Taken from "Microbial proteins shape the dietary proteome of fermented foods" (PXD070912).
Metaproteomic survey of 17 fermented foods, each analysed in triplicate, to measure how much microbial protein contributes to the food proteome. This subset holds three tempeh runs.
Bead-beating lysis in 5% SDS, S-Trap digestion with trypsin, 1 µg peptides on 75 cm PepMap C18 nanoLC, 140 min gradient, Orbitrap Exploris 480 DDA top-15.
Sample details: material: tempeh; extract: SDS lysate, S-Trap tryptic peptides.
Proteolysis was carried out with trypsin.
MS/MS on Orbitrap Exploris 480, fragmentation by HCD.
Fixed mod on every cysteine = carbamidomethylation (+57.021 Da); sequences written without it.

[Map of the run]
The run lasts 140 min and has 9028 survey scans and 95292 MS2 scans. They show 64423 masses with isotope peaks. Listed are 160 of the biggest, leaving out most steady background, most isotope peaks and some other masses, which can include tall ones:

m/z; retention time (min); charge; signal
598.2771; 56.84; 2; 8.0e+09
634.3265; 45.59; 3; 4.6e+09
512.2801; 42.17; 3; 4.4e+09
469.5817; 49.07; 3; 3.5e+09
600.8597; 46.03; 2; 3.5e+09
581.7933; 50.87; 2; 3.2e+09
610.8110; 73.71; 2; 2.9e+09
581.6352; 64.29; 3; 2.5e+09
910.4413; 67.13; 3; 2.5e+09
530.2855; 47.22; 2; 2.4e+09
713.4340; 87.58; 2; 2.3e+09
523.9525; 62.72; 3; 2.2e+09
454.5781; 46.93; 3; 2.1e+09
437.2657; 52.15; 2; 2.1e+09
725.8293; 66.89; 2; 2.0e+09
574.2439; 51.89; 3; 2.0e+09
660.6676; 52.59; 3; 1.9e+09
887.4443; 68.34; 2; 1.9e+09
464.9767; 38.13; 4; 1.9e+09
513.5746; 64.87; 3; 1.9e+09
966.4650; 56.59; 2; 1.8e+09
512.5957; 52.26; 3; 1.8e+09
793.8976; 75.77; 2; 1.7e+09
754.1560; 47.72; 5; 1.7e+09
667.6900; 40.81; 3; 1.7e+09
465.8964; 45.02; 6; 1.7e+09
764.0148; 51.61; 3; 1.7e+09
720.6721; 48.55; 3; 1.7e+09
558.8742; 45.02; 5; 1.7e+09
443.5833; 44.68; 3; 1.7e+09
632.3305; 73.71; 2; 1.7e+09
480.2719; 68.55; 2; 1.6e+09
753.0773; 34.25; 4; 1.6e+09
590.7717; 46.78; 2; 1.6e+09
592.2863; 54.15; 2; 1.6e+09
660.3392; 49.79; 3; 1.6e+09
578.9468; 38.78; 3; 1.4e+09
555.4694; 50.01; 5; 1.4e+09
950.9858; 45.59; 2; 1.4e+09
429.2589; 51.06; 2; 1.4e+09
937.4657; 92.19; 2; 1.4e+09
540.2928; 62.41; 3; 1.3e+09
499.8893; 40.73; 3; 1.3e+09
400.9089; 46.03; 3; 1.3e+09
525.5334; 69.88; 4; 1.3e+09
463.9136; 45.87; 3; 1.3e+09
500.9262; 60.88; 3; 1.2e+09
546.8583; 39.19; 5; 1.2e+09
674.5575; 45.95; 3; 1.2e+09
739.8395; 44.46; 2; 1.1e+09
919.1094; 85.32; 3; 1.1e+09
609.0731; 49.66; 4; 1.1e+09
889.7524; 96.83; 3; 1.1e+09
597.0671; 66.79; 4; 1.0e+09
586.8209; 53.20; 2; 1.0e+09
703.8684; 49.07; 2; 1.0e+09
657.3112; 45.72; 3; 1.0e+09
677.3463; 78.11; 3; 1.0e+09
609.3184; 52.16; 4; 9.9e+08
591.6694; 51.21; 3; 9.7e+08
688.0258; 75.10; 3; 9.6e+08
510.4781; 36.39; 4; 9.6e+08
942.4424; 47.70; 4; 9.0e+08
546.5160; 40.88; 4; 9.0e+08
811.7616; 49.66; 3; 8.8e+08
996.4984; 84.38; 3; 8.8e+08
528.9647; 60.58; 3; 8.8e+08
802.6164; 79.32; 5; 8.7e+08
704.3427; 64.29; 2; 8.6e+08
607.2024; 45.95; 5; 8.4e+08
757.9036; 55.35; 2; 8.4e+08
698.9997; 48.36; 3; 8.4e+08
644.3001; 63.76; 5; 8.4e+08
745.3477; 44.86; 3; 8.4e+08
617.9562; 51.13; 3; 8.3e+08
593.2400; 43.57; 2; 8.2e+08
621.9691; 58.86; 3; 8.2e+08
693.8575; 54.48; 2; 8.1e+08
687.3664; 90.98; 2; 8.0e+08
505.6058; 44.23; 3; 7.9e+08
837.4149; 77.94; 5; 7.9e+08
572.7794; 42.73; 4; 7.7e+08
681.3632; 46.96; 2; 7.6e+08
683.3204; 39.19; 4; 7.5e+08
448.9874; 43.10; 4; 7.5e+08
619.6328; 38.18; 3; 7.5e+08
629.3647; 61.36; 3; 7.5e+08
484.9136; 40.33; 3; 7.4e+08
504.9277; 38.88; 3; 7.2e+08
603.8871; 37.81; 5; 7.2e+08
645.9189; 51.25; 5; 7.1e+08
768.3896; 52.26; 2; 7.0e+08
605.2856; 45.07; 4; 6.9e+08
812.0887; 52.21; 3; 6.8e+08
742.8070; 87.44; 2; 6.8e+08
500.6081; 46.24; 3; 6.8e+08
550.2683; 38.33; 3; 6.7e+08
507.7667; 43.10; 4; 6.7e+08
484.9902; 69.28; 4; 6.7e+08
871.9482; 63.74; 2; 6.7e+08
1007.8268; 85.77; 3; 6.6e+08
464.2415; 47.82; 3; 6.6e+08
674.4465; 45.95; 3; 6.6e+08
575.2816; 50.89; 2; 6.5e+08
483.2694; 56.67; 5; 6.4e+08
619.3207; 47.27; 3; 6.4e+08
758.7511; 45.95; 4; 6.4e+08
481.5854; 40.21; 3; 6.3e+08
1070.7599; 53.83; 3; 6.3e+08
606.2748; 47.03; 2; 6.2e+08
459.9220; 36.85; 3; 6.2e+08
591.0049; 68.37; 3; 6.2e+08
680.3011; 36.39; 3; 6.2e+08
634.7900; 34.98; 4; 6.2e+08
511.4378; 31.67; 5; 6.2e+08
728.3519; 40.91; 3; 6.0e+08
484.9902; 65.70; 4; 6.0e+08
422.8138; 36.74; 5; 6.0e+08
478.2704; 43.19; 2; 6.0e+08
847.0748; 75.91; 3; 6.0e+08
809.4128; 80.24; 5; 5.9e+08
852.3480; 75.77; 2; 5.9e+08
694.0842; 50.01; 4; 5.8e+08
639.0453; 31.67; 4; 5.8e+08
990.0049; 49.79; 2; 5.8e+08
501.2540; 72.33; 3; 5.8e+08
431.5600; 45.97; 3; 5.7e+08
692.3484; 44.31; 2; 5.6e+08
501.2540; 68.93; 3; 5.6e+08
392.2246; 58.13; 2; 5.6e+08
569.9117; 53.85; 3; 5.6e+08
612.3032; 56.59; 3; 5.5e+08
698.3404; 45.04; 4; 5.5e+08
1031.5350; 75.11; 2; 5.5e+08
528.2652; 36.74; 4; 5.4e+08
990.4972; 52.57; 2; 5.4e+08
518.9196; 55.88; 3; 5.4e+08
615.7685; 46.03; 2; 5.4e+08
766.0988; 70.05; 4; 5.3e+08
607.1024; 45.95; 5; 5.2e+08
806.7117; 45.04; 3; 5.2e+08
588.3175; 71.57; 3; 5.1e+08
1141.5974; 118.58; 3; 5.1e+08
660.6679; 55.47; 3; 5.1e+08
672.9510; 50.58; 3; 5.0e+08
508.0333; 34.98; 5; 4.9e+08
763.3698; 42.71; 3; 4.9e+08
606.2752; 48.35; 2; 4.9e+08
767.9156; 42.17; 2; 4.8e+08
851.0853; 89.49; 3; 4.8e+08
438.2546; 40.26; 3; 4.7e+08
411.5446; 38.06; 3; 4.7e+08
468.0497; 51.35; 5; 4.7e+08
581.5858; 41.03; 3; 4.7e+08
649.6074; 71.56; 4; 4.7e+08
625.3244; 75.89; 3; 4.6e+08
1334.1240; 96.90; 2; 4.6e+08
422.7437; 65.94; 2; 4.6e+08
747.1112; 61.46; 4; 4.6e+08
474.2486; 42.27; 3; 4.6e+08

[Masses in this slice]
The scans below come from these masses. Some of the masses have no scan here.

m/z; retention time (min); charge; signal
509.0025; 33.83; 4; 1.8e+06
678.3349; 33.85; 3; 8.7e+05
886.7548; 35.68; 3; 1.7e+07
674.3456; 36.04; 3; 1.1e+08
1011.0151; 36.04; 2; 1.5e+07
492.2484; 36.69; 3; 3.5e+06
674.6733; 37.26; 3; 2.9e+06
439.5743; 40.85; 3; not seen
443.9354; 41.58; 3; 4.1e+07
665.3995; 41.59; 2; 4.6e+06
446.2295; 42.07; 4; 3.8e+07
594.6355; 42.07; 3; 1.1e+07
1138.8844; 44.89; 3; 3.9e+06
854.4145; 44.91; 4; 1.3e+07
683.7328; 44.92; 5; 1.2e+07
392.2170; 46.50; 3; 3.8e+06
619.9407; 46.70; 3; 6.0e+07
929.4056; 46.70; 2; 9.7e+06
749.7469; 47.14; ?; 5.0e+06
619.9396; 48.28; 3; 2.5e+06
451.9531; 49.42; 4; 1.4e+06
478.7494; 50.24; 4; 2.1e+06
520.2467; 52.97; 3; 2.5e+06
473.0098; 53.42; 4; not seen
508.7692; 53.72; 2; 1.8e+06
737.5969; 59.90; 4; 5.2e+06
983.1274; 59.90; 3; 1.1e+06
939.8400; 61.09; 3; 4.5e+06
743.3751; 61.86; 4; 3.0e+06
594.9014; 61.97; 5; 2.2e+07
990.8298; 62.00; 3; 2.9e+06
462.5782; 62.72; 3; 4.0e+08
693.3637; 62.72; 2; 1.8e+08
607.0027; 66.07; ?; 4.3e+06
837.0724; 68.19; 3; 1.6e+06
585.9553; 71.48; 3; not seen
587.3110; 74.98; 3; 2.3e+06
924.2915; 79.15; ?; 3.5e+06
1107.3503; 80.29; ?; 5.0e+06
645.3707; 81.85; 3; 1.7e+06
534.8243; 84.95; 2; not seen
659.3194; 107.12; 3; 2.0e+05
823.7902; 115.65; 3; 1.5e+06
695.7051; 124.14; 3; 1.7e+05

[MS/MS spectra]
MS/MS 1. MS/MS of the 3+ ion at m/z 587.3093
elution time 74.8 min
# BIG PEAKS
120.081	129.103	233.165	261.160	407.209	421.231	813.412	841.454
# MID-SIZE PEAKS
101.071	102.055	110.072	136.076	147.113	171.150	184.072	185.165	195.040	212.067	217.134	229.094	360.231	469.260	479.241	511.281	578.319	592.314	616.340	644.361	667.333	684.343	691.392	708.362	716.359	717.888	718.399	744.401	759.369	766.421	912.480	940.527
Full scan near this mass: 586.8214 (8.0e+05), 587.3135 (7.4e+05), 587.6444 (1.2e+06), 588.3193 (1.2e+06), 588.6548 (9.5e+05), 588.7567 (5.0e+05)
Putative peptide: NNPFSFLVPPKESQR
Match confidence: fairly confident
Assignments: 101.071 [imm. Q], 102.055 [imm. E], 120.081 [imm. F], 212.067 [b2-NH3], 229.094 [b2], 360.231 [int. FLV], 421.231 [y7++], 511.281 [y13+++], 592.314 [int. PFSFL], 644.361 [y11++], 717.888 [y12++], 744.401 [y6], 766.421 [y13++], 841.454 [y7], 940.527 [y8]

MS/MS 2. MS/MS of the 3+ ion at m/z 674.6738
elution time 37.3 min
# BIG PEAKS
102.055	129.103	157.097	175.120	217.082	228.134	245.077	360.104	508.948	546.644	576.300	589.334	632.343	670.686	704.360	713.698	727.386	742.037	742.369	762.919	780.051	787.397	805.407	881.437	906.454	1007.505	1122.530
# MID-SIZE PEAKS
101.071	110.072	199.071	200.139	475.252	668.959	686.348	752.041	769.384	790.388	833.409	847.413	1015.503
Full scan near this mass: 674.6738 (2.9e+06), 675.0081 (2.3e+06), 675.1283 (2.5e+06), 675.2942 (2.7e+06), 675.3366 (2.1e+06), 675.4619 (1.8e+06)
Putative peptide: AKQAASETLN[+0.9840]TTTQTAQEK
Match confidence: confident
Assignments: 101.071 [imm. Q], 102.055 [imm. E], 129.103 [y1-H2O], 200.139 [b2], 475.252 [y4], 576.300 [y5], 686.348 [b7], 704.360 [y6], 769.384 [b8-H2O], 787.397 [b8], 805.407 [y7], 906.454 [y8], 1007.505 [y9], 1015.503 [b10], 1122.530 [y10]

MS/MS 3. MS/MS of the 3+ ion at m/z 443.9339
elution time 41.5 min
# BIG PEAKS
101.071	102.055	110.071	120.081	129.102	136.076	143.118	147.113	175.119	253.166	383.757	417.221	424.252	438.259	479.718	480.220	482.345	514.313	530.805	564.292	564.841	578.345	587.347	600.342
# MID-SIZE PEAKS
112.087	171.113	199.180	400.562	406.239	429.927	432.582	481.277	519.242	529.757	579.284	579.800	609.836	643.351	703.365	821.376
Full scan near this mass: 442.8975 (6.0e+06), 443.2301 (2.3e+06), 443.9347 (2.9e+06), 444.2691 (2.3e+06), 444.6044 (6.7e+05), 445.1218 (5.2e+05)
Putative peptide: IRVLQRFNQR
Match confidence: confident
Assignments: 101.071 [imm. Q], 112.087 [imm. R-NH3], 120.081 [imm. F], 175.119 [y1], 253.166 [b2-NH3], 383.757 [b6++], 406.239 [y9+++], 417.221 [y3], 438.259 [precursor-NH3+++], 482.345 [b4], 514.313 [b8++], 530.805 [y8++], 564.292 [y4], 578.345 [b9++], 600.342 [y9-NH3++], 703.365 [y5-NH3]

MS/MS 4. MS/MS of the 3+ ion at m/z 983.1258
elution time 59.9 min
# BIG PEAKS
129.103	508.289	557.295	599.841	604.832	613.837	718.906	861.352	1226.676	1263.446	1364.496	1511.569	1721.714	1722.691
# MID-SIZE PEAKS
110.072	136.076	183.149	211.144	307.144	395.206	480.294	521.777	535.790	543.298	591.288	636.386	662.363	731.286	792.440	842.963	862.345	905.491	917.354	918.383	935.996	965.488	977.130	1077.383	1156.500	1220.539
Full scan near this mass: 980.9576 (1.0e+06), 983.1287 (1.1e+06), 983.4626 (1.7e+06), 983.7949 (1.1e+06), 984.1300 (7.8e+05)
Putative peptide: GVTHLKPGDHALPIFTGECGECTYCK
Match confidence: confident
Assignments: 110.072 [imm. H], 129.103 [a2], 136.076 [imm. Y], 183.149 [int. LP-CO], 211.144 [int. LP], 307.144 [y2], 395.206 [b4], 480.294 [a5], 508.289 [b5], 521.777 [b10++], 557.295 [b11++], 591.288 [int. PGDHAL], 604.832 [b12-H2O++], 613.837 [b12++], 636.386 [b6], 662.363 [b13++], 718.906 [b14++], 731.286 [y5], 792.440 [b15++], 842.963 [b16++], 861.352 [y14++], 905.491 [b9], 917.354 [y7], 935.996 [b18++], 977.130 [precursor-H2O+++], 1077.383 [y8], 1156.500 [y20++], 1220.539 [y21++], 1226.676 [b12], 1263.446 [y10], 1364.496 [y11], 1511.569 [y12], 1721.714 [y14]

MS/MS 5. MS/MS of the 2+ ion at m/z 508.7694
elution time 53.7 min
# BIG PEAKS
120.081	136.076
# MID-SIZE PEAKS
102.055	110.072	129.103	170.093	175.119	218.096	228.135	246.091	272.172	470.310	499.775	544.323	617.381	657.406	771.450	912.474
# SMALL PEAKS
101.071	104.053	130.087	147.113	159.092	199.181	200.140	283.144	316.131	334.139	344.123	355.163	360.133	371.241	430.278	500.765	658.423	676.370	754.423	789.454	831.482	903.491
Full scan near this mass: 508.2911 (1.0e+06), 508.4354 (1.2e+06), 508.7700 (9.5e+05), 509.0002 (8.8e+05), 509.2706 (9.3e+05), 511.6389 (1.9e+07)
Putative peptide: NMNINALAR
Match confidence: confident
Assignments: 104.053 [imm. M], 175.119 [y1], 218.096 [a2], 246.091 [b2], 360.133 [b3], 430.278 [y4], 544.323 [y5], 657.406 [y6], 754.423 [y7-NH3], 771.450 [y7]

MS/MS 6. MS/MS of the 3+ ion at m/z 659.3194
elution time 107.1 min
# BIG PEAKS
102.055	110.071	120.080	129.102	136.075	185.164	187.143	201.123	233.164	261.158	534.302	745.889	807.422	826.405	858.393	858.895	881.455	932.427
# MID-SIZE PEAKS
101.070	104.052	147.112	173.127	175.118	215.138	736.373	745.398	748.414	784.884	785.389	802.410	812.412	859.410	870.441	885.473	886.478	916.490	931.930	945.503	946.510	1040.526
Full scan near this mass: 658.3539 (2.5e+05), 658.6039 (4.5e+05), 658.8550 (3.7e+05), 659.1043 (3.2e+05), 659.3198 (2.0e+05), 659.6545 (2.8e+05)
Putative peptide: LFM[+15.9949]LDYHDIFMPYVR
Match confidence: confident
Assignments: 104.052 [imm. M], 110.071 [imm. H], 120.080 [imm. F], 136.075 [imm. Y], 175.118 [y1], 233.164 [a2], 261.158 [b2], 534.302 [y4], 784.884 [y12++], 785.389 [y12++ isotope], 812.412 [y6], 858.393 [y13++], 858.895 [y13++ isotope], 931.930 [y14++], 932.427 [y14++ isotope], 1040.526 [y8]

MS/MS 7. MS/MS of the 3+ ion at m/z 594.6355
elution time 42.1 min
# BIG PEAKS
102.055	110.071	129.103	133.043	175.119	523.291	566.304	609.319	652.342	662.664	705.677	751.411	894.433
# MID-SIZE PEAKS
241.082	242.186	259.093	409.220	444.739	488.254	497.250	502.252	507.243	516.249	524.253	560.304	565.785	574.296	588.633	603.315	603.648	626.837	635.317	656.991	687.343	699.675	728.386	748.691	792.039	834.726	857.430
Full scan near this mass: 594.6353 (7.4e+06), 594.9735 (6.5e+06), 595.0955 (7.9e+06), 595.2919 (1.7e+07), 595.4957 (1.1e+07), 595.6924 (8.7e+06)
Putative peptide: SRIYDTASHVKDYAR
Match confidence: confident
Assignments: 110.071 [imm. H], 175.119 [y1], 409.220 [y3], 444.739 [y7++], 488.254 [y8++], 507.243 [b9-H2O++], 516.249 [b9++], 565.785 [b10++], 574.296 [y10++], 588.633 [precursor-H2O+++], 635.317 [b5], 652.342 [y5], 687.343 [b12++], 751.411 [y6], 894.433 [b8]

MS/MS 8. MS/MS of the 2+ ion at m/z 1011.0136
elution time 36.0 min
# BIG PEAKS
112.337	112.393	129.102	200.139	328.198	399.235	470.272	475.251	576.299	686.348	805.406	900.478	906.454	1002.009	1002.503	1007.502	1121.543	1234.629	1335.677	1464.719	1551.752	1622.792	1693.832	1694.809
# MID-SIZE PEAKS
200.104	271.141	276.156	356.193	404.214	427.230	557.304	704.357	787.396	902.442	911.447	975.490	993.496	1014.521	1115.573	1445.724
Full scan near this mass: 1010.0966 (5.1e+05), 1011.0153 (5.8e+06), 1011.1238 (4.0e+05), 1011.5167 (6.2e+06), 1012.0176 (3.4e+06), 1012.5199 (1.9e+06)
Against scan 2, the neutral mass is about 0.99 Da lighter. Recurring here: scan 2's b7, b8, y4, y5, y6, y7, y8 and y9. Shifted by that mass: scan 2's b10 to 1014.521, y10 to 1121.543.
Putative peptide: AKQAASETLNTTTQTAQEK
Match confidence: confident
Assignments: 129.102 [y1-H2O], 200.104 [int. QA], 200.139 [b2], 271.141 [int. QAA], 276.156 [y2], 328.198 [b3], 399.235 [b4], 404.214 [y3], 470.272 [b5], 475.251 [y4], 557.304 [b6], 576.299 [y5], 686.348 [b7], 704.357 [y6], 787.396 [b8], 805.406 [y7], 900.478 [b9], 902.442 [y17-H2O++], 906.454 [y8], 911.447 [y17++], 975.490 [y18++], 1002.009 [precursor-H2O++], 1002.503 [precursor-NH3++], 1007.502 [y9], 1014.521 [b10], 1115.573 [b11], 1121.543 [y10], 1234.629 [y11], 1335.677 [y12], 1445.724 [b14], 1464.719 [y13], 1551.752 [y14], 1622.792 [y15], 1693.832 [y16]

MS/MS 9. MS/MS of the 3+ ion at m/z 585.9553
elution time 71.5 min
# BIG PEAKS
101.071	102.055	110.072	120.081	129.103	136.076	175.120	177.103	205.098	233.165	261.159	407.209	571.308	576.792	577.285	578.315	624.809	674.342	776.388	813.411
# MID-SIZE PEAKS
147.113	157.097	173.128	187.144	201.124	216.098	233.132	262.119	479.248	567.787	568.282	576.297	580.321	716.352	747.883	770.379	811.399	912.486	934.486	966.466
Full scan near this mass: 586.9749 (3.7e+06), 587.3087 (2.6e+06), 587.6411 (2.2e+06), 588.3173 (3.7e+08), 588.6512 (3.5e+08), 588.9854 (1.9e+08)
Putative peptide: GFGFVNFVNREDAQR
Match confidence: fairly confident
Assignments: 101.071 [imm. Q], 102.055 [imm. E], 120.081 [imm. F], 175.120 [y1], 177.103 [a2], 205.098 [b2], 262.119 [b3], 567.787 [y9++], 624.809 [y10++], 674.342 [y11++], 747.883 [y12++], 776.388 [y13++]

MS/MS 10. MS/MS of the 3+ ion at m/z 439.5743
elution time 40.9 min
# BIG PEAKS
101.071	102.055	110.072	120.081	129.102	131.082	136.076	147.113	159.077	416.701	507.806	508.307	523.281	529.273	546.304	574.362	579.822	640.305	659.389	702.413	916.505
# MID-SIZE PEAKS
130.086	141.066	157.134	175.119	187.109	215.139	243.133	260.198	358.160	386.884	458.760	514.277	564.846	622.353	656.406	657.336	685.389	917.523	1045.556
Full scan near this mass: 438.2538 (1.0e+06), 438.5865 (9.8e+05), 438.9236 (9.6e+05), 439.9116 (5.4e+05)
Putative peptide: SAIEDVQAEKVK
Match confidence: confident
Assignments: 101.071 [imm. Q], 102.055 [imm. E], 129.102 [y1-H2O], 130.086 [y1-NH3], 131.082 [a2], 141.066 [b2-H2O], 147.113 [y1], 159.077 [b2], 358.160 [int. IED], 386.884 [y10+++], 458.760 [y8++], 514.277 [y9-H2O++], 523.281 [y9++], 574.362 [y5], 579.822 [y10++], 685.389 [y6-NH3], 702.413 [y6], 916.505 [y8], 1045.556 [y9]

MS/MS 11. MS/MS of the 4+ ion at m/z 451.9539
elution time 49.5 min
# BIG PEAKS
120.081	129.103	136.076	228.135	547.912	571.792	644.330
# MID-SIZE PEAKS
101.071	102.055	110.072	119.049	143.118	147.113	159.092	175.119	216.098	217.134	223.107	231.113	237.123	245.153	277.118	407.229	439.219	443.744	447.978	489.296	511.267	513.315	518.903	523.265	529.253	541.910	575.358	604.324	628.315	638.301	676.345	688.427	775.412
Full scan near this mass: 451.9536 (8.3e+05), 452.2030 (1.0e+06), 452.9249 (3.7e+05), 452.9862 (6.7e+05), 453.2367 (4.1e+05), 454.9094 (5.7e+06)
Putative peptide: YSCDHPPASWDWRK
Match confidence: confident
Assignments: 110.072 [imm. H], 129.103 [y1-H2O], 136.076 [imm. Y], 147.113 [y1], 159.092 [imm. W], 223.107 [a2], 245.153 [y3++], 439.219 [y6++], 489.296 [y3], 518.903 [y12+++], 523.265 [y8++], 547.912 [y13+++], 571.792 [y9++], 604.324 [y4]

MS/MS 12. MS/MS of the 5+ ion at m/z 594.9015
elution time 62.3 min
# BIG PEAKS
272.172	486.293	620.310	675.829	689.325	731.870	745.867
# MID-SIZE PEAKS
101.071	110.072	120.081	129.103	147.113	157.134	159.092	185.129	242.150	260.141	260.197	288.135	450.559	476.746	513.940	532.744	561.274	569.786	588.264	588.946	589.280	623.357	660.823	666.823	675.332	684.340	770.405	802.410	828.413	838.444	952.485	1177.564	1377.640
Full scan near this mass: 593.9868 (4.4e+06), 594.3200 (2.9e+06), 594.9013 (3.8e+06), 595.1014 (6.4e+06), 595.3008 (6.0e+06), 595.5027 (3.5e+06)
Putative peptide: ALEPDHRVESEGGLIQTWNSQHPELK
Match confidence: confident
Assignments: 101.071 [imm. Q], 110.072 [imm. H], 129.103 [y1-H2O], 147.113 [y1], 157.134 [a2], 159.092 [imm. W], 185.129 [b2], 242.150 [int. IQ], 260.141 [int. TW-CO], 260.197 [y2], 288.135 [int. TW], 476.746 [y8++], 486.293 [y4], 561.274 [y9-NH3++], 569.786 [y9++], 620.310 [y10++], 623.357 [y5], 675.332 [y11-H2O++], 675.829 [y11-NH3++], 684.340 [y11++], 689.325 [b13++], 731.870 [y12-H2O++], 745.867 [b14++], 802.410 [b15++], 838.444 [y7], 952.485 [y8], 1377.640 [b13]

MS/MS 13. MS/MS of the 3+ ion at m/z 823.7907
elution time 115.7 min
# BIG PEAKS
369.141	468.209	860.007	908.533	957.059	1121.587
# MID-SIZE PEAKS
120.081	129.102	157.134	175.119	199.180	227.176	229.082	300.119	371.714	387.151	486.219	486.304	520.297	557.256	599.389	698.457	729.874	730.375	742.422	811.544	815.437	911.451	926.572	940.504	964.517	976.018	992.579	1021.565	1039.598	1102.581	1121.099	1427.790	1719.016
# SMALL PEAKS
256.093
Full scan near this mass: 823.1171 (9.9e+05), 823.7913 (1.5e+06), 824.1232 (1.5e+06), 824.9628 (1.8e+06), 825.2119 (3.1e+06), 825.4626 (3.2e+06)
Putative peptide: [+42.0106]-ADASVAPPPPLKDELDIVIPTIR
Match confidence: confident
Assignments: 175.119 [y1], 229.082 [b2], 300.119 [b3], 369.141 [b4-H2O], 387.151 [b4], 468.209 [b5-H2O], 486.219 [b5], 486.304 [y4], 557.256 [b6], 599.389 [y5], 698.457 [y6], 811.544 [y7], 860.007 [y15++], 908.533 [y16++], 926.572 [y8], 957.059 [y17++], 992.579 [y18++], 1719.016 [y15]

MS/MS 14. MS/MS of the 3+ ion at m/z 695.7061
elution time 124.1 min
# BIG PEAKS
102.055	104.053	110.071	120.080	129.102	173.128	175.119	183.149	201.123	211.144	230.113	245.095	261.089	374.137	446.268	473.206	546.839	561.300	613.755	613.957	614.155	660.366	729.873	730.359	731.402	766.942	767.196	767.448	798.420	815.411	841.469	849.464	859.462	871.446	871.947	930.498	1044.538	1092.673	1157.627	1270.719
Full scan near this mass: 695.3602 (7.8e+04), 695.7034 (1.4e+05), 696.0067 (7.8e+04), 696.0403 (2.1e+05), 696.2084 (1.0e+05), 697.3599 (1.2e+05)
Putative peptide: [+42.0106]-AMEVTQILLNAQAVDGTLR
Match confidence: confident
Assignments: 102.055 [imm. E], 104.053 [imm. M], 173.128 [int. VT-CO], 175.119 [y1], 201.123 [int. VT], 230.113 [int. TQ], 245.095 [b2], 261.089 [int. ME], 374.137 [b3], 446.268 [y4], 473.206 [b4], 561.300 [y5], 660.366 [y6], 731.402 [y7], 859.462 [y8], 930.498 [y9], 1044.538 [y10], 1157.627 [y11], 1270.719 [y12]

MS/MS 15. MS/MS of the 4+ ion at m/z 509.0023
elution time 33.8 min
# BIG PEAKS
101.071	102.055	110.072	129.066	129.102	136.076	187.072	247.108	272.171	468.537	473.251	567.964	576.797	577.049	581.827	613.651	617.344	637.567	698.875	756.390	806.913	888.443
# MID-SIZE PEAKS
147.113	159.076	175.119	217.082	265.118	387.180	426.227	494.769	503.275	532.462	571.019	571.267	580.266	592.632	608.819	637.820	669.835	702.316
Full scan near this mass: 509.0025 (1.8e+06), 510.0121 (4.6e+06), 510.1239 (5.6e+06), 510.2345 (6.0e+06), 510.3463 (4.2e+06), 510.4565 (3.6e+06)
Putative peptide: AGEYTDYASQKAKETKDK
Match confidence: fairly confident
Assignments: 101.071 [a2], 102.055 [imm. E], 129.066 [b2], 129.102 [y1-H2O], 136.076 [imm. Y], 147.113 [y1], 581.827 [y10++], 592.632 [y15+++], 617.344 [y11++], 698.875 [y12++], 756.390 [y13++], 806.913 [y14++], 888.443 [y15++]

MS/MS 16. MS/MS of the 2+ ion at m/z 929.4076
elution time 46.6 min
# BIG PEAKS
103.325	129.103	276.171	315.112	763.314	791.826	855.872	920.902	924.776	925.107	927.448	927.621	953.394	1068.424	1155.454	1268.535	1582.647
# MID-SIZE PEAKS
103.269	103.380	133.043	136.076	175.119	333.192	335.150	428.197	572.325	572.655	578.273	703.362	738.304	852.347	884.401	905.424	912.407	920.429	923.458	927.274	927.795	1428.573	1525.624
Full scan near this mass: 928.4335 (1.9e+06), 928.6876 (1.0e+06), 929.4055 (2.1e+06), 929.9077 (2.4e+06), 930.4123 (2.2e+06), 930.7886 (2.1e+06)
Putative peptide: FKGPCLSDTNCGSVCR
Match confidence: confident
Assignments: 133.043 [imm. C(cam)], 175.119 [y1], 276.171 [b2], 315.112 [int. GPC], 333.192 [b3], 335.150 [y2], 428.197 [int. GPCL], 578.273 [y5], 703.362 [b6], 738.304 [y6], 763.314 [y13++], 791.826 [y14++], 852.347 [y7], 855.872 [y15++], 905.424 [b8], 920.902 [precursor-NH3++], 953.394 [y8], 1068.424 [y9], 1155.454 [y10], 1268.535 [y11], 1428.573 [y12], 1525.624 [y13], 1582.647 [y14]

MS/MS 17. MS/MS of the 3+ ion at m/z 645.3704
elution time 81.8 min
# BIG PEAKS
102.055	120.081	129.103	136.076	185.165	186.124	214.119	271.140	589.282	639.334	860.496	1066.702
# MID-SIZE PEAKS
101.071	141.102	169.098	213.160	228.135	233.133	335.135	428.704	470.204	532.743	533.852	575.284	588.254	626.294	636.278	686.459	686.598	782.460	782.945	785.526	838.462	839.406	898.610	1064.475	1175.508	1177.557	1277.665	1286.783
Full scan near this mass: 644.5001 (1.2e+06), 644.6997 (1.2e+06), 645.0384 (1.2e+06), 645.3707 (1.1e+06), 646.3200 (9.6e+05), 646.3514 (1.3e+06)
Putative peptide: NVGVGGYGYPALVALNLKK with an M+1 precursor
Match confidence: fairly confident
Assignments: 129.103 [y1-H2O], 136.076 [imm. Y], 141.102 [int. PA-CO], 169.098 [int. PA], 185.165 [int. LV-CO], 186.124 [a2], 213.160 [int. LV], 214.119 [b2], 228.135 [int. LN], 271.140 [b3], 335.135 [int. GGYG], 533.852 [y10++], 686.459 [y6], 785.526 [y7], 860.496 [y17++], 898.610 [y8], 1066.702 [y10], 1286.783 [y12]

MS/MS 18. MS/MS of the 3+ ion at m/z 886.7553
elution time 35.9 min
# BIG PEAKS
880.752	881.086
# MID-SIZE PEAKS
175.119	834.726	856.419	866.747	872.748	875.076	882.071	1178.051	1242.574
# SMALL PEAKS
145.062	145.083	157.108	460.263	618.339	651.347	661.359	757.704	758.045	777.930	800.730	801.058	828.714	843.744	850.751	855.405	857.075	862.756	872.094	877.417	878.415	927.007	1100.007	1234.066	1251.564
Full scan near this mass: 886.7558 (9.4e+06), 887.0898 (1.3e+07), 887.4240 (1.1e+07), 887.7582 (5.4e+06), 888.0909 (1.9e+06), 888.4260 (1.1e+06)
Putative peptide: EEECEEGQIPRPRPQHPERER
Match confidence: leaning
Assignments: 157.108 [y1-H2O], 175.119 [y1], 460.263 [y3], 651.347 [y10++], 777.930 [y12++], 800.730 [y19+++], 801.058 [y19+++ isotope], 843.744 [y20+++], 880.752 [precursor-H2O+++], 881.086 [precursor-NH3+++], 927.007 [y15++], 1100.007 [b18++], 1178.051 [b19++], 1234.066 [b20-NH3++], 1242.574 [b20++]

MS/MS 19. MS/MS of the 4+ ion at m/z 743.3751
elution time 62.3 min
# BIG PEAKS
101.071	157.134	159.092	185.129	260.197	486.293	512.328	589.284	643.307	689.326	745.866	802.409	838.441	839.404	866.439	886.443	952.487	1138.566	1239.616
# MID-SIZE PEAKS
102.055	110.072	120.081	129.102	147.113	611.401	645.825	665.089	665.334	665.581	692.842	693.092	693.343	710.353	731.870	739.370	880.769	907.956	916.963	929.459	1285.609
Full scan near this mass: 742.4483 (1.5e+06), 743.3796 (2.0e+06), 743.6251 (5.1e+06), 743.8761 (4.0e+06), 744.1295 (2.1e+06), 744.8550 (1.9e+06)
Same neutral mass as scan 12, at another charge and at about the same time. Shared peaks include that scan's b13++, b14++, b15++, y1, y2, y4, y7 and y8.
Putative peptide: ALEPDHRVESEGGLIQTWNSQHPELK
Match confidence: fairly confident
Assignments: 101.071 [imm. Q], 102.055 [imm. E], 110.072 [imm. H], 129.102 [y1-H2O], 147.113 [y1], 157.134 [a2], 159.092 [imm. W], 185.129 [b2], 260.197 [y2], 486.293 [y4], 689.326 [b13++], 731.870 [y12-H2O++], 745.866 [b14++], 802.409 [b15++], 838.441 [y7], 866.439 [b16++], 886.443 [y23+++], 907.956 [b17-H2O++], 916.963 [b17++], 929.459 [y24+++], 952.487 [y8], 1138.566 [y9], 1239.616 [y10]

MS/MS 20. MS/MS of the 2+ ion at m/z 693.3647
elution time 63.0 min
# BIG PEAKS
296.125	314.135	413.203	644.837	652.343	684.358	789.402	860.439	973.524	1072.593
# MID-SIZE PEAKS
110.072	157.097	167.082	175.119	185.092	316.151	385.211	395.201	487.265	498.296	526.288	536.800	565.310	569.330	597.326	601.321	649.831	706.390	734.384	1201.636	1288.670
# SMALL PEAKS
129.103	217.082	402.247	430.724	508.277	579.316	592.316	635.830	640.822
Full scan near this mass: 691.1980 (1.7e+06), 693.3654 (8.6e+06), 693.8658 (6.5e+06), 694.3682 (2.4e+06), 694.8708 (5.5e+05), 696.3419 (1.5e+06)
Putative peptide: PSEVLAHSYNLR
Match confidence: confident
Assignments: 110.072 [imm. H], 157.097 [a2], 167.082 [b2-H2O], 175.119 [y1], 185.092 [b2], 217.082 [int. SE], 296.125 [b3-H2O], 314.135 [b3], 316.151 [int. SEV], 385.211 [a4], 395.201 [y6++], 402.247 [y3], 413.203 [b4], 430.724 [y7++], 487.265 [y8++], 498.296 [a5], 508.277 [b5-H2O], 526.288 [b5], 536.800 [y9++], 565.310 [y4], 569.330 [a6], 579.316 [b6-H2O], 592.316 [y10-H2O++], 597.326 [b6], 601.321 [y10++], 635.830 [y11-H2O++], 644.837 [y11++], 652.343 [y5], 684.358 [precursor-H2O++], 706.390 [a7], 734.384 [b7], 789.402 [y6], 860.439 [y7], 973.524 [y8], 1072.593 [y9], 1201.636 [y10], 1288.670 [y11]

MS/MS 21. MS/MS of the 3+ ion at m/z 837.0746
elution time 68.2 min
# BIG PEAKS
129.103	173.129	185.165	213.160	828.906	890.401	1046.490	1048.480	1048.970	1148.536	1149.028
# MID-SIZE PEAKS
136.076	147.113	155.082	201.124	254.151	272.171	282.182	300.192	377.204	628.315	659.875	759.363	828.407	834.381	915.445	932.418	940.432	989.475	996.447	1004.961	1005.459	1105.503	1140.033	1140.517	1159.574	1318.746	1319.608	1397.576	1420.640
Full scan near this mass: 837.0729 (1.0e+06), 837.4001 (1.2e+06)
Putative peptide: LVSLSEQQLLDCDNKCDITEK with an M+1 precursor
Match confidence: fairly confident
Assignments: 129.103 [y1-H2O], 147.113 [y1], 173.129 [int. SL-CO], 185.165 [a2], 201.124 [int. SL], 213.160 [b2], 282.182 [b3-H2O], 300.192 [b3], 377.204 [y3], 940.432 [y15++], 989.475 [y8-H2O], 996.447 [y16-NH3++], 1004.961 [y16++], 1005.459 [y16++ isotope], 1048.480 [y17++], 1148.536 [y19++], 1149.028 [y19++ isotope], 1397.576 [y11]

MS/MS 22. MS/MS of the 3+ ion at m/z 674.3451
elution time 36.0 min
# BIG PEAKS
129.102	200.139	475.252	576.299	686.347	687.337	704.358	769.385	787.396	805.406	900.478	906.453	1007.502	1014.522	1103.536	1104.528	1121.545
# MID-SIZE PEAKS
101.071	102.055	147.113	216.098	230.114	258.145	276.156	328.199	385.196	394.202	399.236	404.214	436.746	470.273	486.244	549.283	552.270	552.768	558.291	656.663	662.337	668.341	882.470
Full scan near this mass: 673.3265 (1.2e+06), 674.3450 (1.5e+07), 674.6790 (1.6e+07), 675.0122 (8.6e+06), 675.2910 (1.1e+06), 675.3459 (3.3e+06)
Same neutral mass as scan 8, at another charge and at about the same time. Recurring here: scan 8's y3, y4, y5, y6, y7, y8, y9 and y10.
Putative peptide: AKQAASETLNTTTQTAQEK
Match confidence: confident
Assignments: 101.071 [imm. Q], 102.055 [imm. E], 129.102 [y1-H2O], 147.113 [y1], 200.139 [b2], 216.098 [int. NT], 230.114 [int. TQ], 258.145 [y2-H2O], 276.156 [y2], 328.199 [b3], 385.196 [b8-H2O++], 394.202 [b8++], 399.236 [b4], 404.214 [y3], 470.273 [b5], 475.252 [y4], 549.283 [b11-H2O++], 552.270 [y10-H2O++], 552.768 [y10-NH3++], 558.291 [b11++], 576.299 [y5], 668.341 [y12++], 686.347 [b7], 687.337 [y6-NH3], 704.358 [y6], 769.385 [b8-H2O], 787.396 [b8], 805.406 [y7], 882.470 [b9-H2O], 900.478 [b9], 906.453 [y8], 1007.502 [y9], 1014.522 [b10], 1103.536 [y10-H2O], 1104.528 [y10-NH3], 1121.545 [y10]

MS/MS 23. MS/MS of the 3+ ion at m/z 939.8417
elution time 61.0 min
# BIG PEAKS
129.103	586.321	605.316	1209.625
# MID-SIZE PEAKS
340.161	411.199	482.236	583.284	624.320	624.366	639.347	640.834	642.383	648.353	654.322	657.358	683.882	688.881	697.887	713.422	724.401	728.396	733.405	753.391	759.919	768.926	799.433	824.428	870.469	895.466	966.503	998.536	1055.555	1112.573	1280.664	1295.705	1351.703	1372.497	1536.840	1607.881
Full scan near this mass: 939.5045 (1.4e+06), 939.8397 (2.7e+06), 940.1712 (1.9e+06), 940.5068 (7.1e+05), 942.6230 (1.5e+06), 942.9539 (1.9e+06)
Putative peptide: EKLATVPSGGGGAVAVAAAPGGGAAAAAPAAEAK with an M+1 precursor
Match confidence: fairly confident
Assignments: 129.103 [y1-H2O], 340.161 [int. PGGGA], 411.199 [int. PGGGAA], 586.321 [y6], 605.316 [y15++], 639.347 [y7-H2O], 640.834 [y16++], 642.383 [b6], 648.353 [b15++], 657.358 [y7], 688.881 [b16-H2O++], 697.887 [b16++], 724.401 [b17-H2O++], 728.396 [y8], 733.405 [b17++], 759.919 [b18-H2O++], 768.926 [b18++], 799.433 [y9], 870.469 [y10], 998.536 [y12], 1055.555 [y13], 1112.573 [y14], 1209.625 [y15], 1280.664 [y16], 1295.705 [b15], 1351.703 [y17], 1536.840 [b18], 1607.881 [b19]

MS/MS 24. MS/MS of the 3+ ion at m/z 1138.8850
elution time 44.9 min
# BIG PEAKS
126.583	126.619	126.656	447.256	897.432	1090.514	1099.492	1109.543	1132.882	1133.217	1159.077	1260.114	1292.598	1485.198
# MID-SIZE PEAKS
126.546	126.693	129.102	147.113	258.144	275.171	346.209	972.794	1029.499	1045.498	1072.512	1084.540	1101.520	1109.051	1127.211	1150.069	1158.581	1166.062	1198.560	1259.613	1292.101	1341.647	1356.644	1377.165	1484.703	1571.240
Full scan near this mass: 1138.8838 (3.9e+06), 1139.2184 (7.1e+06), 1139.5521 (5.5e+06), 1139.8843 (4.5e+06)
Putative peptide: LSEGLGFKHDQESKESTTNKVSDYATDTAQK
Match confidence: fairly confident
Assignments: 129.102 [y1-H2O], 147.113 [y1], 258.144 [y2-NH3], 275.171 [y2], 346.209 [y3], 447.256 [y4], 897.432 [y8], 1084.540 [b10], 1099.492 [y10], 1109.051 [b20++], 1109.543 [b20++ isotope], 1132.882 [precursor-H2O+++], 1133.217 [precursor-NH3+++], 1150.069 [b21-NH3++], 1158.581 [b21++], 1159.077 [b21++ isotope], 1166.062 [y21++], 1198.560 [y11], 1259.613 [b23++], 1260.114 [b23++ isotope], 1292.101 [y23++], 1292.598 [y23++ isotope], 1341.647 [b12], 1484.703 [b27++], 1485.198 [b27++ isotope]

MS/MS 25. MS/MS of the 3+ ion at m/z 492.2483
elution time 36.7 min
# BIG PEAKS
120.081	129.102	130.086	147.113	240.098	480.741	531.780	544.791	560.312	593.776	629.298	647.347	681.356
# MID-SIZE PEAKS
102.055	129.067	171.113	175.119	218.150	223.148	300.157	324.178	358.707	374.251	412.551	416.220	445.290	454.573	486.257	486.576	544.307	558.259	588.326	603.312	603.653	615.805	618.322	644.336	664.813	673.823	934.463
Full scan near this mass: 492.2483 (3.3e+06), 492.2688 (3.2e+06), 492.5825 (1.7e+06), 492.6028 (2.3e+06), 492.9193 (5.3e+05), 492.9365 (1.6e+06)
Putative peptide: [-17.0265]-QQFKEDRAEAAAK
Match confidence: confident
Assignments: 102.055 [imm. E], 120.081 [imm. F], 129.102 [y1-H2O], 130.086 [y1-NH3], 147.113 [y1], 218.150 [y2], 240.098 [b2], 358.707 [y7++], 412.551 [y11+++], 416.220 [y8++], 480.741 [y9++], 486.576 [precursor-NH3+++], 544.791 [y10++], 558.259 [b9++], 593.776 [b10++], 618.322 [y11++], 629.298 [b11++], 664.813 [b12++]
Likely interfering peptide: LGELKDTASDAAKR, charge 3, m/z 492.27; its peaks: 171.113 [b2], 175.119 [y1], 300.157 [b3], 374.251 [y3], 445.290 [y4], 560.312 [y5], 647.347 [y6], 934.463 [y9]

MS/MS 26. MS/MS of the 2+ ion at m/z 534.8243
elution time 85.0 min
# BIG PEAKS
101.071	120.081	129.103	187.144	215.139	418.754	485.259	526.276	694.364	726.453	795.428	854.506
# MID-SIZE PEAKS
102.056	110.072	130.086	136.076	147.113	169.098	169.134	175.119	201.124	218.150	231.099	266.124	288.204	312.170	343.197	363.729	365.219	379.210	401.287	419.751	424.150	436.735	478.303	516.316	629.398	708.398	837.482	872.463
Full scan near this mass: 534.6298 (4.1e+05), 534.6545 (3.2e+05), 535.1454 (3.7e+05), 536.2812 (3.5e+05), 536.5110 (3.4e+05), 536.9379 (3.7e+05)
Putative peptide: TIQPLDLLR
Match confidence: confident
Assignments: 101.071 [imm. Q], 175.119 [y1], 187.144 [a2], 215.139 [b2], 288.204 [y2], 343.197 [b3], 363.729 [y6++], 401.287 [y3], 418.754 [y7-H2O++], 516.316 [y4], 629.398 [y5], 726.453 [y6], 837.482 [y7-NH3], 854.506 [y7]

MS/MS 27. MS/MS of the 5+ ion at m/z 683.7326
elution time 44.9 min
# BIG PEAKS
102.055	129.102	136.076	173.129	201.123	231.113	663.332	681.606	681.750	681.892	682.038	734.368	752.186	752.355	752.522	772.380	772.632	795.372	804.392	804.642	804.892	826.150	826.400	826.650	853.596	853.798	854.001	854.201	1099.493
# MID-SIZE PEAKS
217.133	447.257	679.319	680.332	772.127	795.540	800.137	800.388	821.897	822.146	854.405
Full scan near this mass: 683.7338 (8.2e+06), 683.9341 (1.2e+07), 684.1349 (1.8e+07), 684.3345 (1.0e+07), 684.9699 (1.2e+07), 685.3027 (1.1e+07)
Putative peptide: LSEGLGFKHDQESKESTTNKVSDYATDTAQK
Match confidence: tentative
Assignments: 102.055 [imm. E], 129.102 [y1-H2O], 136.076 [imm. Y], 173.129 [a2], 201.123 [b2], 447.257 [y4], 663.332 [y6], 680.332 [precursor-NH3^5], 734.368 [y7], 821.897 [y15++], 1099.493 [y10]

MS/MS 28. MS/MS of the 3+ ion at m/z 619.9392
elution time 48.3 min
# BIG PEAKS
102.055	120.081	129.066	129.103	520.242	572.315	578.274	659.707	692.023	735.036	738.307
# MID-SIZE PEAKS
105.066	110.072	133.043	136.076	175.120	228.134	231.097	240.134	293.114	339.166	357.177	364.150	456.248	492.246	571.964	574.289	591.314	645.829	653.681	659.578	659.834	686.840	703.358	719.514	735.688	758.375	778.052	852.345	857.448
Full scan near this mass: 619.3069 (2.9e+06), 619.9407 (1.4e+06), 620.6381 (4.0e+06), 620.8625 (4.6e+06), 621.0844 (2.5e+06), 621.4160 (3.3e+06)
Same neutral mass as scan 16, at another charge, but 2 min later. Recurring here: that scan's b6, y1, y5, y6 and y7.
Putative peptide: FKGPCLSDTNCGSVCR
Match confidence: fairly confident
Assignments: 120.081 [imm. F], 133.043 [imm. C(cam)], 175.120 [y1], 578.274 [y5], 703.358 [b6], 738.307 [y6], 852.345 [y7]

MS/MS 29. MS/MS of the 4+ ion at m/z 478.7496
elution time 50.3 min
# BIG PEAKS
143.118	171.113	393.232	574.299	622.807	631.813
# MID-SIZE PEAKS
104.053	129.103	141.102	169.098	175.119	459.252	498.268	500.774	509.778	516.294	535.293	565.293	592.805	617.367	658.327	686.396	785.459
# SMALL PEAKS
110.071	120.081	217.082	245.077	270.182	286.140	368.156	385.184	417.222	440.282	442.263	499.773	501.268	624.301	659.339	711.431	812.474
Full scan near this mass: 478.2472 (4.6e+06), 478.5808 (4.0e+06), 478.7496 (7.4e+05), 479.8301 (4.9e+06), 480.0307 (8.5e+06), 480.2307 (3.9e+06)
Putative peptide: QAGGAIVMDADATSALHKR
Match confidence: fairly confident
Assignments: 104.053 [imm. M], 110.071 [imm. H], 175.119 [y1], 368.156 [b5-NH3], 385.184 [b5], 442.263 [y8++], 498.268 [b6], 499.773 [y9++], 535.293 [y10++], 592.805 [y11++], 658.327 [y12++], 711.431 [y6], 812.474 [y7]

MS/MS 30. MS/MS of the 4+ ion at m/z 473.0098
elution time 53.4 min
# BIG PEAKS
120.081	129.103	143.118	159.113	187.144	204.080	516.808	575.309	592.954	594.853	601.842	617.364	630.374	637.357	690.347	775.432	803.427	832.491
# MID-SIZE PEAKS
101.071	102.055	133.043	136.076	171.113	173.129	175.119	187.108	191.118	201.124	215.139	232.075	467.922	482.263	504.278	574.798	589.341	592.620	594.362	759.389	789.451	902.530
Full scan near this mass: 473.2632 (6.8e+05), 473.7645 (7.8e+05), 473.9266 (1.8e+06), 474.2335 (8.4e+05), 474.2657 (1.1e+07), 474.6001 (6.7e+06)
Putative peptide: ITISKDDTVILDGAGDKK
Match confidence: tentative
Assignments: 129.103 [y1-H2O], 187.108 [y3-NH3++], 187.144 [a2], 215.139 [b2], 575.309 [y6], 690.347 [y7], 803.427 [y8]

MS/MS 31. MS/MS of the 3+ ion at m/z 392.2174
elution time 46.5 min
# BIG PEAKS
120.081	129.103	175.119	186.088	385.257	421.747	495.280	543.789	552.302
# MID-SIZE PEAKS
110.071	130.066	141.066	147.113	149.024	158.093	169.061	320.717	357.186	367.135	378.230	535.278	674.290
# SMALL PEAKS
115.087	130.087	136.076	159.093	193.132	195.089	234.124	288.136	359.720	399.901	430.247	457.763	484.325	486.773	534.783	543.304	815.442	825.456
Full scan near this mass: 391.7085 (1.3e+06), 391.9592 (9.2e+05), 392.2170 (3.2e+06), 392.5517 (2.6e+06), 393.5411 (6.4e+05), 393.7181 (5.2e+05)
Putative peptide: ANFSDRVPIR
Match confidence: confident
Assignments: 120.081 [imm. F], 158.093 [a2], 169.061 [b2-NH3], 175.119 [y1], 186.088 [b2], 193.132 [y3++], 320.717 [y5++], 378.230 [y6++], 385.257 [y3], 421.747 [y7++], 484.325 [y4], 486.773 [y8-NH3++], 495.280 [y8++], 543.789 [y9-NH3++], 552.302 [y9++], 674.290 [b6-NH3], 825.456 [y7-NH3]

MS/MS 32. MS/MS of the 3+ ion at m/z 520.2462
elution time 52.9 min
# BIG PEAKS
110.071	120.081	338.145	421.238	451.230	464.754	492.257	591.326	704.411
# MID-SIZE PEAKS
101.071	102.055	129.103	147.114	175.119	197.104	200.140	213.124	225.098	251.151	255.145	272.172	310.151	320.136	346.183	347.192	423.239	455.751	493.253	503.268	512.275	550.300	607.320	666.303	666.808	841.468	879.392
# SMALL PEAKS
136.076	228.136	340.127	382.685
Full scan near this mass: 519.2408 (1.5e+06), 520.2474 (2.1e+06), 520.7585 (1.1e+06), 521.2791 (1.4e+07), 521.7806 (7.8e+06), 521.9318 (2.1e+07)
Putative peptide: NLDSHIEEQFGGGR
Match confidence: fairly confident
Assignments: 101.071 [imm. Q], 102.055 [imm. E], 110.071 [imm. H], 120.081 [imm. F], 175.119 [y1], 200.140 [a2], 228.136 [b2], 340.127 [int. DSH], 346.183 [y4], 493.253 [y5], 666.303 [y12++], 666.808 [y12++ isotope], 879.392 [y8]

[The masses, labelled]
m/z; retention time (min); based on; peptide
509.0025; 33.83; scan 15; AGEYTDYASQKAKETKDK
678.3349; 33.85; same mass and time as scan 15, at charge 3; AGEYTDYASQKAKETKDK
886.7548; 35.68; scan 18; EEECEEGQIPRPRPQHPERER (uncertain)
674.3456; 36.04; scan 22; AKQAASETLNTTTQTAQEK
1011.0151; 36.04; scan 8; AKQAASETLNTTTQTAQEK
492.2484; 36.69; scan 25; [-17.0265]-QQFKEDRAEAAAK
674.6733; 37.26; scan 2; AKQAASETLN[+0.9840]TTTQTAQEK
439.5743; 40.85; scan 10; SAIEDVQAEKVK
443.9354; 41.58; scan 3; IRVLQRFNQR
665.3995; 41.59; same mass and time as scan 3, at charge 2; IRVLQRFNQR
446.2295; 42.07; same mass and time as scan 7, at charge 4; SRIYDTASHVKDYAR
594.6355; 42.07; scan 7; SRIYDTASHVKDYAR
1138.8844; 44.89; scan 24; LSEGLGFKHDQESKESTTNKVSDYATDTAQK
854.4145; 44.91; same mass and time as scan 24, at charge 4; LSEGLGFKHDQESKESTTNKVSDYATDTAQK
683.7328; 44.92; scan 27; LSEGLGFKHDQESKESTTNKVSDYATDTAQK (uncertain)
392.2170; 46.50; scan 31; ANFSDRVPIR
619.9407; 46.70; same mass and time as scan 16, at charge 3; FKGPCLSDTNCGSVCR
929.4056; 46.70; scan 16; FKGPCLSDTNCGSVCR
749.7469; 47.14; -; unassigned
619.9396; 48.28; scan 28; FKGPCLSDTNCGSVCR
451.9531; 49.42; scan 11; YSCDHPPASWDWRK
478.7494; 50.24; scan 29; QAGGAIVMDADATSALHKR
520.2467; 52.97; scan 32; NLDSHIEEQFGGGR
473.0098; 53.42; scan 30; ITISKDDTVILDGAGDKK (uncertain)
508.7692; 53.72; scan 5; NMNINALAR
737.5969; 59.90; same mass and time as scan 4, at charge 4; GVTHLKPGDHALPIFTGECGECTYCK
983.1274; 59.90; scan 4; GVTHLKPGDHALPIFTGECGECTYCK
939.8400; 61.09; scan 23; EKLATVPSGGGGAVAVAAAPGGGAAAAAPAAEAK with an M+1 precursor
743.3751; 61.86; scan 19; ALEPDHRVESEGGLIQTWNSQHPELK
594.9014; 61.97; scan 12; ALEPDHRVESEGGLIQTWNSQHPELK
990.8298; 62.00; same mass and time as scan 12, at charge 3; ALEPDHRVESEGGLIQTWNSQHPELK
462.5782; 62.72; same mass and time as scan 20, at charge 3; PSEVLAHSYNLR
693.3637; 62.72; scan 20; PSEVLAHSYNLR
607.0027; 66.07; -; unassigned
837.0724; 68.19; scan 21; LVSLSEQQLLDCDNKCDITEK with an M+1 precursor
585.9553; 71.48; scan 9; GFGFVNFVNREDAQR
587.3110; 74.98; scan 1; NNPFSFLVPPKESQR
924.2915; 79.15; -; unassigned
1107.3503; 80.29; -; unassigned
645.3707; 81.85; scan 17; NVGVGGYGYPALVALNLKK with an M+1 precursor
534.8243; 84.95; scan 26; TIQPLDLLR
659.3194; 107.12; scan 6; LFM[+15.9949]LDYHDIFMPYVR
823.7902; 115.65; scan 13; [+42.0106]-ADASVAPPPPLKDELDIVIPTIR
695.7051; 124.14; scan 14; [+42.0106]-AMEVTQILLNAQAVDGTLR